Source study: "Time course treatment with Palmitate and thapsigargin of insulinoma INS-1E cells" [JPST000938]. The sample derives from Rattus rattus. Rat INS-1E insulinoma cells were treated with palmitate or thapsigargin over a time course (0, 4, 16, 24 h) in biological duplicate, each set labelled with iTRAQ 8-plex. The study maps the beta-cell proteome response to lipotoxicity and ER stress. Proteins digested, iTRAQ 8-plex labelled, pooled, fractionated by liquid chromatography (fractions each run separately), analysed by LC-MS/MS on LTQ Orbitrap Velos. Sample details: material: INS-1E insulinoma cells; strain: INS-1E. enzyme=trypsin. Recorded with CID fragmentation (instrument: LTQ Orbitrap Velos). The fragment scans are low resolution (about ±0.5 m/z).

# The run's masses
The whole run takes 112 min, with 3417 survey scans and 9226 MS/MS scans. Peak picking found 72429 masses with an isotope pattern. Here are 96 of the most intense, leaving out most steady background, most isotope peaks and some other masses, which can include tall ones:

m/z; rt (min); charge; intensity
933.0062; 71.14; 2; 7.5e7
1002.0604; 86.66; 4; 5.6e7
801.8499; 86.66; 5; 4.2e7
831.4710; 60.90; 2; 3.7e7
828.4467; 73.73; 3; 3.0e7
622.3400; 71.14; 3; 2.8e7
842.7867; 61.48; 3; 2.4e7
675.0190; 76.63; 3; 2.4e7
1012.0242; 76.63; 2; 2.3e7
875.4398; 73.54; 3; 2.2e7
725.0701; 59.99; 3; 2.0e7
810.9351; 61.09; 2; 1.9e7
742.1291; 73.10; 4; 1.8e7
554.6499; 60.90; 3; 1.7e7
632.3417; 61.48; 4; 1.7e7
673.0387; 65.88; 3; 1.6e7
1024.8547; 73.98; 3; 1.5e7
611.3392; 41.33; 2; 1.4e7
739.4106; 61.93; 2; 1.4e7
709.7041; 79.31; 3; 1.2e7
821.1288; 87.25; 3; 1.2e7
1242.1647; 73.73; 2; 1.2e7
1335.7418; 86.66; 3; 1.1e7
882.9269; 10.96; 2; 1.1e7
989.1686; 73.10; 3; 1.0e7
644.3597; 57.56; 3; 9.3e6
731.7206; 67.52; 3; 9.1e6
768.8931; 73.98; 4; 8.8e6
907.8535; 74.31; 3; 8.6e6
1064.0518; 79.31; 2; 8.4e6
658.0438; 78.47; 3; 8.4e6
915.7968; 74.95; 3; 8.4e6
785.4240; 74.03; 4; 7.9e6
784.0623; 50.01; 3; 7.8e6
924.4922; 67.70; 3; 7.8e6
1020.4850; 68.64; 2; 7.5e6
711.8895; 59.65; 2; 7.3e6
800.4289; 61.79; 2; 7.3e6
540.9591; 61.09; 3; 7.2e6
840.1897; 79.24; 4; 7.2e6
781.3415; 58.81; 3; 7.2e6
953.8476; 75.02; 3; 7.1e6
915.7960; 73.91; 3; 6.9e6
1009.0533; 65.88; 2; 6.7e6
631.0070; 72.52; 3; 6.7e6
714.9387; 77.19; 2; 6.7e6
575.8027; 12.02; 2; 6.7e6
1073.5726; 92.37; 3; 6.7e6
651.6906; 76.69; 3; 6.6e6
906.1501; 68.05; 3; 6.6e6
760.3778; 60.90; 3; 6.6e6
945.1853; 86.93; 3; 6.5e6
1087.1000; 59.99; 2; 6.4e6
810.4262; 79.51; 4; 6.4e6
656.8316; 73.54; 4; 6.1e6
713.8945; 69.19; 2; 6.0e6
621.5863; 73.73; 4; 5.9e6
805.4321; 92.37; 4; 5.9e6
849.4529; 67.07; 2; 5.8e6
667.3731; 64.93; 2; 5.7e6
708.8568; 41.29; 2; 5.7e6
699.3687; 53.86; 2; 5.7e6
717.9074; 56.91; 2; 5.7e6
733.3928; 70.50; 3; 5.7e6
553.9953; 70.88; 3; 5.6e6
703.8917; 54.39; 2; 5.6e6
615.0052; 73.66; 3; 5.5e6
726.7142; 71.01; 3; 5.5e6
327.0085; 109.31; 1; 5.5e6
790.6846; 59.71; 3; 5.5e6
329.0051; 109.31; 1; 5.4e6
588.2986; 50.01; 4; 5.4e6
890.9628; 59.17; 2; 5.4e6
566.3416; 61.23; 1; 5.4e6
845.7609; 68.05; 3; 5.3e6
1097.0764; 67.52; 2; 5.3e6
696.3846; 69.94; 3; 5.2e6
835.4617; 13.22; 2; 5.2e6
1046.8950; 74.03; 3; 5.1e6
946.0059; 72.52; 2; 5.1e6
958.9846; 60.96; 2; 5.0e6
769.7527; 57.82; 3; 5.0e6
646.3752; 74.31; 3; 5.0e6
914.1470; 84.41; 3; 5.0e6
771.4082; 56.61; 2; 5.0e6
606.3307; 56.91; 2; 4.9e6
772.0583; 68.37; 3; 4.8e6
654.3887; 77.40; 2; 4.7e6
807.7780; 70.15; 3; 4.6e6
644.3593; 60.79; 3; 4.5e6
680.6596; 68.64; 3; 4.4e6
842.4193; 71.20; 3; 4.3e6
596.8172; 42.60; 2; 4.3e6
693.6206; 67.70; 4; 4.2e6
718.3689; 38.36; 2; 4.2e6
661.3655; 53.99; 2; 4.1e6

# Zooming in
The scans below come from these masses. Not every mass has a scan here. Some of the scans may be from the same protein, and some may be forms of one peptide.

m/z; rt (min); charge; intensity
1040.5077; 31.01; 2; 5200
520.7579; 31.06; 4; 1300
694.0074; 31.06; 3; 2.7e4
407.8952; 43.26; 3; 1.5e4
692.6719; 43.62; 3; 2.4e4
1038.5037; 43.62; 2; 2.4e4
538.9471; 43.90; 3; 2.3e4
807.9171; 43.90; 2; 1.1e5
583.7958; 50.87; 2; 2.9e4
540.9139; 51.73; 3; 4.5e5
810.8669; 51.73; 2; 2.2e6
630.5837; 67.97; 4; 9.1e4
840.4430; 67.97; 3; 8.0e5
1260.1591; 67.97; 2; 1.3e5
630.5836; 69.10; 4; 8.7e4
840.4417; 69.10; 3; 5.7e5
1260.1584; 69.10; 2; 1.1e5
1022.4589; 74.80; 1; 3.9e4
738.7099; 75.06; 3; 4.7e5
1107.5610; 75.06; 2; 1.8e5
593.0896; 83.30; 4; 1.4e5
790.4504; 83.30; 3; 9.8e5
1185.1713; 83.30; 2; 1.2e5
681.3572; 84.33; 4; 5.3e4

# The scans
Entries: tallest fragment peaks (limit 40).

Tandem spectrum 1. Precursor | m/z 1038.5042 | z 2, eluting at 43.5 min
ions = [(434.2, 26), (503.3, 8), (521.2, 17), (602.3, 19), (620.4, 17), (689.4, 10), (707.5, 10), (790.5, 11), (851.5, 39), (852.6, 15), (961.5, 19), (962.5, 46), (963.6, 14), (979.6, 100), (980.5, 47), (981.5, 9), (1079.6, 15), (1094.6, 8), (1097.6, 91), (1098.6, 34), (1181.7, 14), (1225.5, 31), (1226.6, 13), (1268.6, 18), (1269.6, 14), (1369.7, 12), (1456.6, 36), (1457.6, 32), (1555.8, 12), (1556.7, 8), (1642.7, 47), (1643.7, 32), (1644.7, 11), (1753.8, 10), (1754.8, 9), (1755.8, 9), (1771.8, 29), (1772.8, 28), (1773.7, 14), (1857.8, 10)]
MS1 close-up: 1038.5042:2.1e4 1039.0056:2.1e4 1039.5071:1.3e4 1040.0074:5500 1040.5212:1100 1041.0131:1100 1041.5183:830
Match: (itraq8)-ESVSTSSDQPSYSLER (0.99)
From: Partitioning defective 3 homolog (Pard3, Q9Z340, Rattus norvegicus)
What each peak is: [(434.2, "b1"), (503.3, "b2-H2O"), (521.2, "b2"), (602.3, "b3-H2O"), (620.4, "b3"), (689.4, "b4-H2O"), (707.5, "b4"), (790.5, "b5-H2O"), (851.5, "y7"), (852.6, "y7 isotope"), (961.5, "y8-H2O"), (979.6, "y8"), (980.5, "y8 isotope"), (1079.6, "b8-H2O"), (1094.6, "y9"), (1097.6, "b8"), (1098.6, "b8 isotope"), (1181.7, "y10"), (1225.5, "b9"), (1226.6, "b9 isotope"), (1268.6, "y11"), (1269.6, "y11 isotope"), (1369.7, "y12"), (1456.6, "y13"), (1457.6, "y13 isotope"), (1555.8, "y14"), (1556.7, "y14 isotope"), (1642.7, "y15"), (1643.7, "y15 isotope")]

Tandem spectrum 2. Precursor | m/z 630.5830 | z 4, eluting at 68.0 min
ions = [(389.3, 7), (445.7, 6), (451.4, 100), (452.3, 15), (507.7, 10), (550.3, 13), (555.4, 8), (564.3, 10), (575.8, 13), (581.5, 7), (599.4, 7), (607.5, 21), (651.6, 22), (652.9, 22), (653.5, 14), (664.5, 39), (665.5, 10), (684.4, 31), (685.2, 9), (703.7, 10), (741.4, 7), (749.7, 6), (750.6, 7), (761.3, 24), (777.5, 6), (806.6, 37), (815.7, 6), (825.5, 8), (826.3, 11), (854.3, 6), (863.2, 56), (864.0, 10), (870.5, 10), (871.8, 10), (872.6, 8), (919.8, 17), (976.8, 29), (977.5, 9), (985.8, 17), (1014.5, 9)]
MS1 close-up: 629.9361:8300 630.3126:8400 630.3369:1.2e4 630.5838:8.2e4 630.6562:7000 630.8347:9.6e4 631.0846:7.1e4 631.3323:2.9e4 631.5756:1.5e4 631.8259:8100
Match: (itraq8)-SYEGEEDTPM(ox)GLLLGGVK(itraq8) (0.99)
From: Ubiquitin carboxyl-terminal hydrolase 47 (Usp47, A0A8I6A571, Rattus norvegicus)
What each peak is: [(389.3, "y5++"), (451.4, "y1"), (452.3, "y1 isotope"), (550.3, "y2"), (555.4, "b2"), (607.5, "y3"), (652.9, "y10++"), (664.5, "y4"), (665.5, "y4 isotope"), (684.4, "b3"), (703.7, "y11++"), (741.4, "b4"), (761.3, "y12++"), (777.5, "y5"), (806.6, "b12-H2O++"), (815.7, "b12++"), (825.5, "y13++"), (863.2, "b13-H2O++"), (870.5, "b5"), (985.8, "b16++ or y7-H2O")]

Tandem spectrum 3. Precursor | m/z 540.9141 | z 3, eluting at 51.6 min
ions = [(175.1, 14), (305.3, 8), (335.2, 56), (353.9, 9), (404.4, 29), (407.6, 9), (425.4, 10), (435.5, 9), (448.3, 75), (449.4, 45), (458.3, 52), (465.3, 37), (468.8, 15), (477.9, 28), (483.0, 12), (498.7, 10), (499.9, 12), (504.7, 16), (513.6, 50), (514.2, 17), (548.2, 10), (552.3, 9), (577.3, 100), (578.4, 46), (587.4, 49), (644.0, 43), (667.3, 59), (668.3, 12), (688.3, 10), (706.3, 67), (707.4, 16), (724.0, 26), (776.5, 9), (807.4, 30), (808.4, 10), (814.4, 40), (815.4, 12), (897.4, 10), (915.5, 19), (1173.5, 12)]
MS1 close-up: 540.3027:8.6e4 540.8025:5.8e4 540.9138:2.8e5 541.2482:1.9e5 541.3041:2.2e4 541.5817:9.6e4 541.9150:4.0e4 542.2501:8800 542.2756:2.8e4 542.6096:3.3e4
Match: (itraq8)-C(cam)SDFTEEIC(cam)R (0.99)
From: Isocitrate dehydrogenase [NAD] subunit alpha, mitochondrial (Idh3a, Q99NA5, Rattus norvegicus)
What each peak is: [(175.1, "y1"), (335.2, "y2"), (353.9, "y5++"), (404.4, "y6++"), (448.3, "y3"), (458.3, "b5++"), (465.3, "b1"), (468.8, "y7-H2O++"), (477.9, "y7++"), (552.3, "b2"), (577.3, "y4"), (578.4, "y4 isotope"), (587.4, "b7++"), (644.0, "b8++"), (667.3, "b3"), (668.3, "b3 isotope"), (688.3, "y5-H2O"), (706.3, "y5"), (707.4, "y5 isotope"), (724.0, "b9++"), (807.4, "y6"), (808.4, "y6 isotope"), (814.4, "b4"), (815.4, "b4 isotope"), (897.4, "b5-H2O"), (915.5, "b5"), (1173.5, "b7")]

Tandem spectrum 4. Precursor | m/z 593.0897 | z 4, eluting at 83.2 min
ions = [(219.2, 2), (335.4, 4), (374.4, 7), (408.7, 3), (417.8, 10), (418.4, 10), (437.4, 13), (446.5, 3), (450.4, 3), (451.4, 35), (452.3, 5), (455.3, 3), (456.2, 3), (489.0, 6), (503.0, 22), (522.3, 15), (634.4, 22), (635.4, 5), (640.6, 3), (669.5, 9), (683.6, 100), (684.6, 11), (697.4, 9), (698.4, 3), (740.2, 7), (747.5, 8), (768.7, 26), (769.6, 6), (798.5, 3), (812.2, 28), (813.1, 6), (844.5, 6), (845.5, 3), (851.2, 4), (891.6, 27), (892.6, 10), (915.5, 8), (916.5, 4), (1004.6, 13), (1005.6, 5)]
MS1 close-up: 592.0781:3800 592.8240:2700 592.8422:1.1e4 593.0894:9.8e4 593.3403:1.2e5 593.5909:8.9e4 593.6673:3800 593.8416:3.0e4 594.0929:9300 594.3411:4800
Match: (itraq8)-LSEISGIPLEDIEFAK(itraq8) (0.99)
From: Ubiquitin carboxyl-terminal hydrolase 47 (Usp47, A0A8I6A571, Rattus norvegicus)
What each peak is: [(335.4, "y3++"), (417.8, "b5++"), (418.4, "b1"), (451.4, "y1"), (452.3, "y1 isotope"), (503.0, "b7++"), (522.3, "y2"), (634.4, "b3"), (635.4, "b3 isotope"), (669.5, "y3"), (683.6, "y9++"), (740.2, "y10++"), (747.5, "b4"), (768.7, "y11++"), (798.5, "y4"), (812.2, "y12++"), (851.2, "b13++"), (891.6, "b6"), (892.6, "b6 isotope"), (915.5, "b14-H2O++"), (1004.6, "b7"), (1005.6, "b7 isotope")]

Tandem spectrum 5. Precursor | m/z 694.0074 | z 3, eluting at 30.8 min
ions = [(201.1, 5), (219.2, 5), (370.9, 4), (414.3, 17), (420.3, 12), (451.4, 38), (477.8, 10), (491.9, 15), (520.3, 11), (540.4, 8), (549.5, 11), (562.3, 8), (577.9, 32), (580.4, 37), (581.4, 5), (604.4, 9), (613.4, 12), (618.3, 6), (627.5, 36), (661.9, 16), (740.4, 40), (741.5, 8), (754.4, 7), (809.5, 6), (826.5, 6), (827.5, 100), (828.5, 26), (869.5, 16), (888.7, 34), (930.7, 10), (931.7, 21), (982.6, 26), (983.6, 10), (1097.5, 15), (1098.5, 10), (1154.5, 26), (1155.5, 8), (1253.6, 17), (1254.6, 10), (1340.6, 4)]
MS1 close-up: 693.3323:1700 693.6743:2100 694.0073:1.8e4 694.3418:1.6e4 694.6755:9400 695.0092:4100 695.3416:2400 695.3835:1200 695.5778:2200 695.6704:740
Match: (itraq8)-SQSM(ox)DIDGVSC(cam)EK(itraq8) (0.99)
From: Ubiquitin conjugation factor E4 (Ube4b, A0A8I6GAW9, Rattus norvegicus)
What each peak is: [(370.9, "y3++"), (414.3, "y4++"), (451.4, "y1"), (491.9, "b6++"), (520.3, "b2"), (540.4, "b7-H2O++"), (549.5, "b7++"), (562.3, "y2-H2O"), (577.9, "b8++"), (580.4, "y2"), (581.4, "y2 isotope"), (618.3, "b9-H2O++"), (627.5, "b9++"), (661.9, "b10-H2O++"), (740.4, "y3"), (741.5, "y3 isotope"), (754.4, "b4"), (809.5, "y4-H2O"), (827.5, "y4"), (828.5, "y4 isotope"), (869.5, "b5"), (982.6, "b6"), (1097.5, "b7"), (1154.5, "b8"), (1155.5, "b8 isotope"), (1253.6, "b9"), (1254.6, "b9 isotope"), (1340.6, "b10")]

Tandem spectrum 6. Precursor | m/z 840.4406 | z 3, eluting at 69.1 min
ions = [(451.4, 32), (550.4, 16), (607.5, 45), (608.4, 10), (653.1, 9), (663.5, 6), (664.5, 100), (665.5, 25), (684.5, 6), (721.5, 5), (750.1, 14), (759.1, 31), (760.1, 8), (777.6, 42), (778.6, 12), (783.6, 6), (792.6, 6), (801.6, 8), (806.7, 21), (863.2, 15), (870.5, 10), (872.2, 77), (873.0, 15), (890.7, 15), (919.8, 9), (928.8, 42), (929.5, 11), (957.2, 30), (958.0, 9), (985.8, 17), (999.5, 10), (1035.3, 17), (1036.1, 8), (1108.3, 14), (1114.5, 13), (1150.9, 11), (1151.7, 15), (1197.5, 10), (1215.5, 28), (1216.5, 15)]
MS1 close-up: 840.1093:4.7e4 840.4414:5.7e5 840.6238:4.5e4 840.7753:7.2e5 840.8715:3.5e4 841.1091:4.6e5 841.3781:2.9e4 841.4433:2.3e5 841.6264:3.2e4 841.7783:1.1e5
The same neutral mass as scan 2, at another charge. Shared peaks include scan 2's b3, b5, y1, y2, y3, y4, y5 and y10++.
Match: (itraq8)-SYEGEEDTPM(ox)GLLLGGVK(itraq8) (0.99)
From: Ubiquitin carboxyl-terminal hydrolase 47 (Usp47, A0A8I6A571, Rattus norvegicus)
What each peak is: [(451.4, "y1"), (550.4, "y2"), (607.5, "y3"), (608.4, "y3 isotope"), (653.1, "y10++"), (664.5, "y4"), (665.5, "y4 isotope"), (684.5, "b3"), (721.5, "b10-H2O++"), (750.1, "b11-H2O++"), (759.1, "b11++"), (777.6, "y5"), (778.6, "y5 isotope"), (863.2, "b13-H2O++"), (870.5, "b5"), (872.2, "b13++"), (890.7, "y6"), (928.8, "b14++"), (957.2, "b15++"), (985.8, "b16++ or y7-H2O"), (999.5, "b6"), (1035.3, "b17++"), (1114.5, "b7"), (1197.5, "b8-H2O"), (1215.5, "b8"), (1216.5, "b8 isotope")]

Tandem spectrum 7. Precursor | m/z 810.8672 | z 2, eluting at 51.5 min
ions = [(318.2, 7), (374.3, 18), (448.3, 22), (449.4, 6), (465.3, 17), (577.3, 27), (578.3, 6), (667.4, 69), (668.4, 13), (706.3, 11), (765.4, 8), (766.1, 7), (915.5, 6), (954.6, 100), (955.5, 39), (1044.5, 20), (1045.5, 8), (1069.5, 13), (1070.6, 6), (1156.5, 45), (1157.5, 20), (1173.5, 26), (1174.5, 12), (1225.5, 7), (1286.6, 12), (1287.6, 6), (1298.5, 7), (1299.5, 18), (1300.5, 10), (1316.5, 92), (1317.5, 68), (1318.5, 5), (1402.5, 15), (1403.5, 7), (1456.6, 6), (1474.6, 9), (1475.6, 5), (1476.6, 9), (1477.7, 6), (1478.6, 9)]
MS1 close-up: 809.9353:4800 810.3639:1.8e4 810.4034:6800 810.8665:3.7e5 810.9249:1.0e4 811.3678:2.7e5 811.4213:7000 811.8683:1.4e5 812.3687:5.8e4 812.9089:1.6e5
Same neutral mass as scan 3, at another charge and at about the same time. Shared peaks include scan 3's b1, b3, b5, b7, y3, y4 and y5.
Match: (itraq8)-C(cam)SDFTEEIC(cam)R (0.99)
From: Isocitrate dehydrogenase [NAD] subunit alpha, mitochondrial (Idh3a, Q99NA5, Rattus norvegicus)
What each peak is: [(318.2, "y2-NH3"), (448.3, "y3"), (449.4, "y3 isotope"), (465.3, "b1"), (577.3, "y4"), (578.3, "y4 isotope"), (667.4, "b3"), (668.4, "b3 isotope"), (706.3, "y5"), (915.5, "b5"), (954.6, "y7"), (955.5, "y7 isotope"), (1044.5, "b6"), (1045.5, "b6 isotope"), (1069.5, "y8"), (1070.6, "y8 isotope"), (1156.5, "y9"), (1157.5, "y9 isotope"), (1173.5, "b7"), (1174.5, "b7 isotope"), (1286.6, "b8"), (1287.6, "b8 isotope")]

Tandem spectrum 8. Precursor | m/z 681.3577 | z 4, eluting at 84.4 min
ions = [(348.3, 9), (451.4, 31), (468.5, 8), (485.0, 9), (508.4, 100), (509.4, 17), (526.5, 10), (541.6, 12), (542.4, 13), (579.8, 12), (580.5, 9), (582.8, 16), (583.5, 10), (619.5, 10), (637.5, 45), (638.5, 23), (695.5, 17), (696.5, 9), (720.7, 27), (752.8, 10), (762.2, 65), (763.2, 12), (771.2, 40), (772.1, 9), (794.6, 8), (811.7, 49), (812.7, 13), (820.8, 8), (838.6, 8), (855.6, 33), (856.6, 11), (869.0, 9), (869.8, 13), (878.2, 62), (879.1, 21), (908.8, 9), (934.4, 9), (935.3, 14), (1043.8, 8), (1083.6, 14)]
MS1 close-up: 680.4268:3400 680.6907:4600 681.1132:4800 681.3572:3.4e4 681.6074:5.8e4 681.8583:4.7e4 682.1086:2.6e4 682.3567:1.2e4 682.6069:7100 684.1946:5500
Match: unassigned

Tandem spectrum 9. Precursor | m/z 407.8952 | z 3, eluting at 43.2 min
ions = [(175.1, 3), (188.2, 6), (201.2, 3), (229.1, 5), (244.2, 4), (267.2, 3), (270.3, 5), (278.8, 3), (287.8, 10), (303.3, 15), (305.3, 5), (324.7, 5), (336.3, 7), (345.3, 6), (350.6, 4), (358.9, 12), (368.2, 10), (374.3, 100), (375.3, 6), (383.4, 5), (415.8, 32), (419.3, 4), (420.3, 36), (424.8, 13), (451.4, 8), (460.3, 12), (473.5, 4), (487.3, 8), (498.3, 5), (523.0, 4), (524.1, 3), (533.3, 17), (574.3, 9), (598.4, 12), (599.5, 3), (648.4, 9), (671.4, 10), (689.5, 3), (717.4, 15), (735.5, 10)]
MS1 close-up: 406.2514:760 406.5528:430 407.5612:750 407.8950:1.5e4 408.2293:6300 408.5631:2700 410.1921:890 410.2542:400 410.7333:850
Match: (itraq8)-DIDSLAQR (0.99)
From: Protein ERGIC-53 (Lman1, Q62902, Rattus norvegicus)
What each peak is: [(175.1, "y1"), (244.2, "y4++"), (287.8, "y5++"), (303.3, "y2"), (345.3, "y6++"), (368.2, "b4++"), (374.3, "y3"), (375.3, "y3 isotope"), (415.8, "b5-H2O++"), (420.3, "b1"), (424.8, "b5++"), (451.4, "b6-H2O++"), (460.3, "b6++"), (487.3, "y4"), (533.3, "b2"), (574.3, "y5"), (648.4, "b3"), (671.4, "y6-H2O"), (689.5, "y6"), (717.4, "b4-H2O"), (735.5, "b4")]

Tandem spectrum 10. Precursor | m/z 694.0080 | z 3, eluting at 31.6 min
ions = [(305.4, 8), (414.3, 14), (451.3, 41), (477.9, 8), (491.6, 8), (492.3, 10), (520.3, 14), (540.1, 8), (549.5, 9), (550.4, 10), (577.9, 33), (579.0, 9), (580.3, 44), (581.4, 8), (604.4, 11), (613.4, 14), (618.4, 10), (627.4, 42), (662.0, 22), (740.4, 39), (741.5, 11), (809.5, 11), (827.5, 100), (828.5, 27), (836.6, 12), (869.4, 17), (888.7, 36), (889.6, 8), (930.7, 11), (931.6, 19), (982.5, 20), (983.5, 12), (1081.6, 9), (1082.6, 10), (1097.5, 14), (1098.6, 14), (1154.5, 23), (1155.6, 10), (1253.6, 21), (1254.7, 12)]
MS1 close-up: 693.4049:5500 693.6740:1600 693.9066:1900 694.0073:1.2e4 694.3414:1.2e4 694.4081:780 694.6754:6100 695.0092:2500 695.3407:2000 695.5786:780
The same precursor as scan 5. The peaks in common include scan 5's b8++, b9, b9++, y1, y2, y3, y4 and y4++.
Match: (itraq8)-SQSM(ox)DIDGVSC(cam)EK(itraq8) (0.99)
From: Ubiquitin conjugation factor E4 (Ube4b, A0A8I6GAW9, Rattus norvegicus)
What each peak is: [(414.3, "y4++"), (451.3, "y1"), (520.3, "b2"), (549.5, "b7++"), (577.9, "b8++"), (580.3, "y2"), (581.4, "y2 isotope"), (618.4, "b9-H2O++"), (627.4, "b9++"), (662.0, "b10-H2O++"), (740.4, "y3"), (741.5, "y3 isotope"), (809.5, "y4-H2O"), (827.5, "y4"), (828.5, "y4 isotope"), (869.4, "b5"), (982.5, "b6"), (1097.5, "b7"), (1154.5, "b8"), (1155.6, "b8 isotope"), (1253.6, "b9"), (1254.7, "b9 isotope")]

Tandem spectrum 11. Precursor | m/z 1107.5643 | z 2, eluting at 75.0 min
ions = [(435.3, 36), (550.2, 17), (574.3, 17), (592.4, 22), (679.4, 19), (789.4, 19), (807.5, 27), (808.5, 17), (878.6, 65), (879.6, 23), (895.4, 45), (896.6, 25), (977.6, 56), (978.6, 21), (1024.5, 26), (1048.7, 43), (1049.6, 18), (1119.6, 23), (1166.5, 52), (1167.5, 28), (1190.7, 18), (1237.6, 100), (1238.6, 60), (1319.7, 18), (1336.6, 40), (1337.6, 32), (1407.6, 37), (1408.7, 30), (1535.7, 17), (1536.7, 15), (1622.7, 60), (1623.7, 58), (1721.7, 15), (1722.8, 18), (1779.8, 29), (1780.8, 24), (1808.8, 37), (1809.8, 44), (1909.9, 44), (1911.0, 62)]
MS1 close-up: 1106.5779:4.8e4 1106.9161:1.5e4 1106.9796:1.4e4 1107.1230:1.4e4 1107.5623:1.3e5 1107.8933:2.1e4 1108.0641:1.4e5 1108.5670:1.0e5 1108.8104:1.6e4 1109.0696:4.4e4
Match: (itraq8)-TSVSQAVAAAESEEDFLR (0.99)
From: Tubulin polyglutamylase complex subunit 1 (Tpgs1, D4A463, Rattus norvegicus)
What each peak is: [(435.3, "y3"), (550.2, "y4"), (574.3, "b3-H2O"), (592.4, "b3"), (679.4, "b4 or y5"), (789.4, "b5-H2O"), (807.5, "b5"), (878.6, "b6"), (879.6, "b6 isotope"), (895.4, "y7"), (896.6, "y7 isotope"), (977.6, "b7"), (978.6, "b7 isotope"), (1024.5, "y8"), (1048.7, "b8"), (1049.6, "b8 isotope"), (1119.6, "b9"), (1166.5, "y10"), (1167.5, "y10 isotope"), (1190.7, "b10"), (1237.6, "y11"), (1238.6, "y11 isotope"), (1319.7, "b11"), (1336.6, "y12"), (1337.6, "y12 isotope"), (1407.6, "y13"), (1408.7, "y13 isotope"), (1535.7, "y14"), (1536.7, "y14 isotope"), (1622.7, "y15"), (1623.7, "y15 isotope"), (1721.7, "y16"), (1722.8, "y16 isotope"), (1779.8, "b15"), (1780.8, "b15 isotope"), (1808.8, "y17"), (1809.8, "y17 isotope"), (1909.9, "b16-NH3"), (1911.0, "b16-NH3 isotope")]

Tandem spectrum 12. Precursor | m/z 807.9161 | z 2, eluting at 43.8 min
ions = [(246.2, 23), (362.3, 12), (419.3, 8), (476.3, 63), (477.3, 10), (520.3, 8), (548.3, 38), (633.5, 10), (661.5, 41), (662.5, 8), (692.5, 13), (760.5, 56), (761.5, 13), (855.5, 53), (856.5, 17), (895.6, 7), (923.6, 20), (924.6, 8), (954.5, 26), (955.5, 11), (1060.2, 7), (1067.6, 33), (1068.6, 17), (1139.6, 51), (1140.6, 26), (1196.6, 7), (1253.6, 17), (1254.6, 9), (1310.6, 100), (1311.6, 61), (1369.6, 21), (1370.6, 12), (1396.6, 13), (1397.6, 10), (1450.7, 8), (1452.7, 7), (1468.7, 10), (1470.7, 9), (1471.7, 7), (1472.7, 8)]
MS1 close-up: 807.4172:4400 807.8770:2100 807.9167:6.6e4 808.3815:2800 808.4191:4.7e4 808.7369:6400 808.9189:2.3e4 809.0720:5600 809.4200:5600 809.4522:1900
Match: (itraq8)-GGELVYTDTEAR (0.99)
From: Plectin (Plec, P30427, Rattus norvegicus)
What each peak is: [(246.2, "y2"), (362.3, "b1"), (419.3, "b2"), (476.3, "y4"), (477.3, "y4 isotope"), (520.3, "a3"), (548.3, "b3"), (633.5, "a4"), (661.5, "b4"), (662.5, "b4 isotope"), (692.5, "y6"), (760.5, "b5"), (761.5, "b5 isotope"), (855.5, "y7"), (856.5, "y7 isotope"), (895.6, "a6"), (923.6, "b6"), (924.6, "b6 isotope"), (954.5, "y8"), (955.5, "y8 isotope"), (1067.6, "y9"), (1068.6, "y9 isotope"), (1139.6, "b8"), (1140.6, "b8 isotope"), (1196.6, "y10"), (1253.6, "y11"), (1254.6, "y11 isotope"), (1369.6, "b10"), (1370.6, "b10 isotope")]

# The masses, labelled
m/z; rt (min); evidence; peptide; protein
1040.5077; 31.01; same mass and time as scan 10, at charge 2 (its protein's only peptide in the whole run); (itraq8)-SQSM(ox)DIDGVSC(cam)EK(itraq8); Ube4b (rests on one peptide)
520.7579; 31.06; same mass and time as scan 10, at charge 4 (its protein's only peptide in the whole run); (itraq8)-SQSM(ox)DIDGVSC(cam)EK(itraq8); Ube4b (rests on one peptide)
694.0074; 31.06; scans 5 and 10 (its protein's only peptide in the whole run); (itraq8)-SQSM(ox)DIDGVSC(cam)EK(itraq8); Ube4b (rests on one peptide)
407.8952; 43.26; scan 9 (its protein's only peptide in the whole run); (itraq8)-DIDSLAQR; Lman1 (rests on one peptide)
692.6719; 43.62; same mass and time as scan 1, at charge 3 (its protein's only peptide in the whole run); (itraq8)-ESVSTSSDQPSYSLER; Pard3 (rests on one peptide)
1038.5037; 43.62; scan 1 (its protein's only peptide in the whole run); (itraq8)-ESVSTSSDQPSYSLER; Pard3 (rests on one peptide)
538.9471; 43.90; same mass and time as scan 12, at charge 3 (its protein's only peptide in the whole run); (itraq8)-GGELVYTDTEAR; Plec (rests on one peptide)
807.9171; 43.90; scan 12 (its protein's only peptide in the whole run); (itraq8)-GGELVYTDTEAR; Plec (rests on one peptide)
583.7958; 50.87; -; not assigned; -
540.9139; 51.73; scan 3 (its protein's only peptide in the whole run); (itraq8)-C(cam)SDFTEEIC(cam)R; Idh3a (rests on one peptide)
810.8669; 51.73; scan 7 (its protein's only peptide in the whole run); (itraq8)-C(cam)SDFTEEIC(cam)R; Idh3a (rests on one peptide)
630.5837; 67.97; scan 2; (itraq8)-SYEGEEDTPM(ox)GLLLGGVK(itraq8); Usp47
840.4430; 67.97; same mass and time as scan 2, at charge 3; (itraq8)-SYEGEEDTPM(ox)GLLLGGVK(itraq8); Usp47
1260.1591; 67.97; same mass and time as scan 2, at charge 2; (itraq8)-SYEGEEDTPM(ox)GLLLGGVK(itraq8); Usp47
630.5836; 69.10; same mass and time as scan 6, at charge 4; (itraq8)-SYEGEEDTPM(ox)GLLLGGVK(itraq8); Usp47
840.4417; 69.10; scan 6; (itraq8)-SYEGEEDTPM(ox)GLLLGGVK(itraq8); Usp47
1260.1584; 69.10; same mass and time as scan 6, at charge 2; (itraq8)-SYEGEEDTPM(ox)GLLLGGVK(itraq8); Usp47
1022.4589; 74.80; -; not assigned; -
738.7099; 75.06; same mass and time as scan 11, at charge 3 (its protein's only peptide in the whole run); (itraq8)-TSVSQAVAAAESEEDFLR; Tpgs1 (rests on one peptide)
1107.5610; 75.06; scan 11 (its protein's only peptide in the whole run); (itraq8)-TSVSQAVAAAESEEDFLR; Tpgs1 (rests on one peptide)
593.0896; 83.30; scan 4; (itraq8)-LSEISGIPLEDIEFAK(itraq8); Usp47
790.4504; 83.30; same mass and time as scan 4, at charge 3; (itraq8)-LSEISGIPLEDIEFAK(itraq8); Usp47
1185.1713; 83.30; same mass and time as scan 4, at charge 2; (itraq8)-LSEISGIPLEDIEFAK(itraq8); Usp47
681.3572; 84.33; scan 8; not assigned; -

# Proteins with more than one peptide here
- Scans 2, 4 and 6: 2 peptides of Ubiquitin carboxyl-terminal hydrolase 47 (Usp47, A0A8I6A571, Rattus norvegicus). These scans cover residues 691-708 and 1279-1294 of its 1395 residues.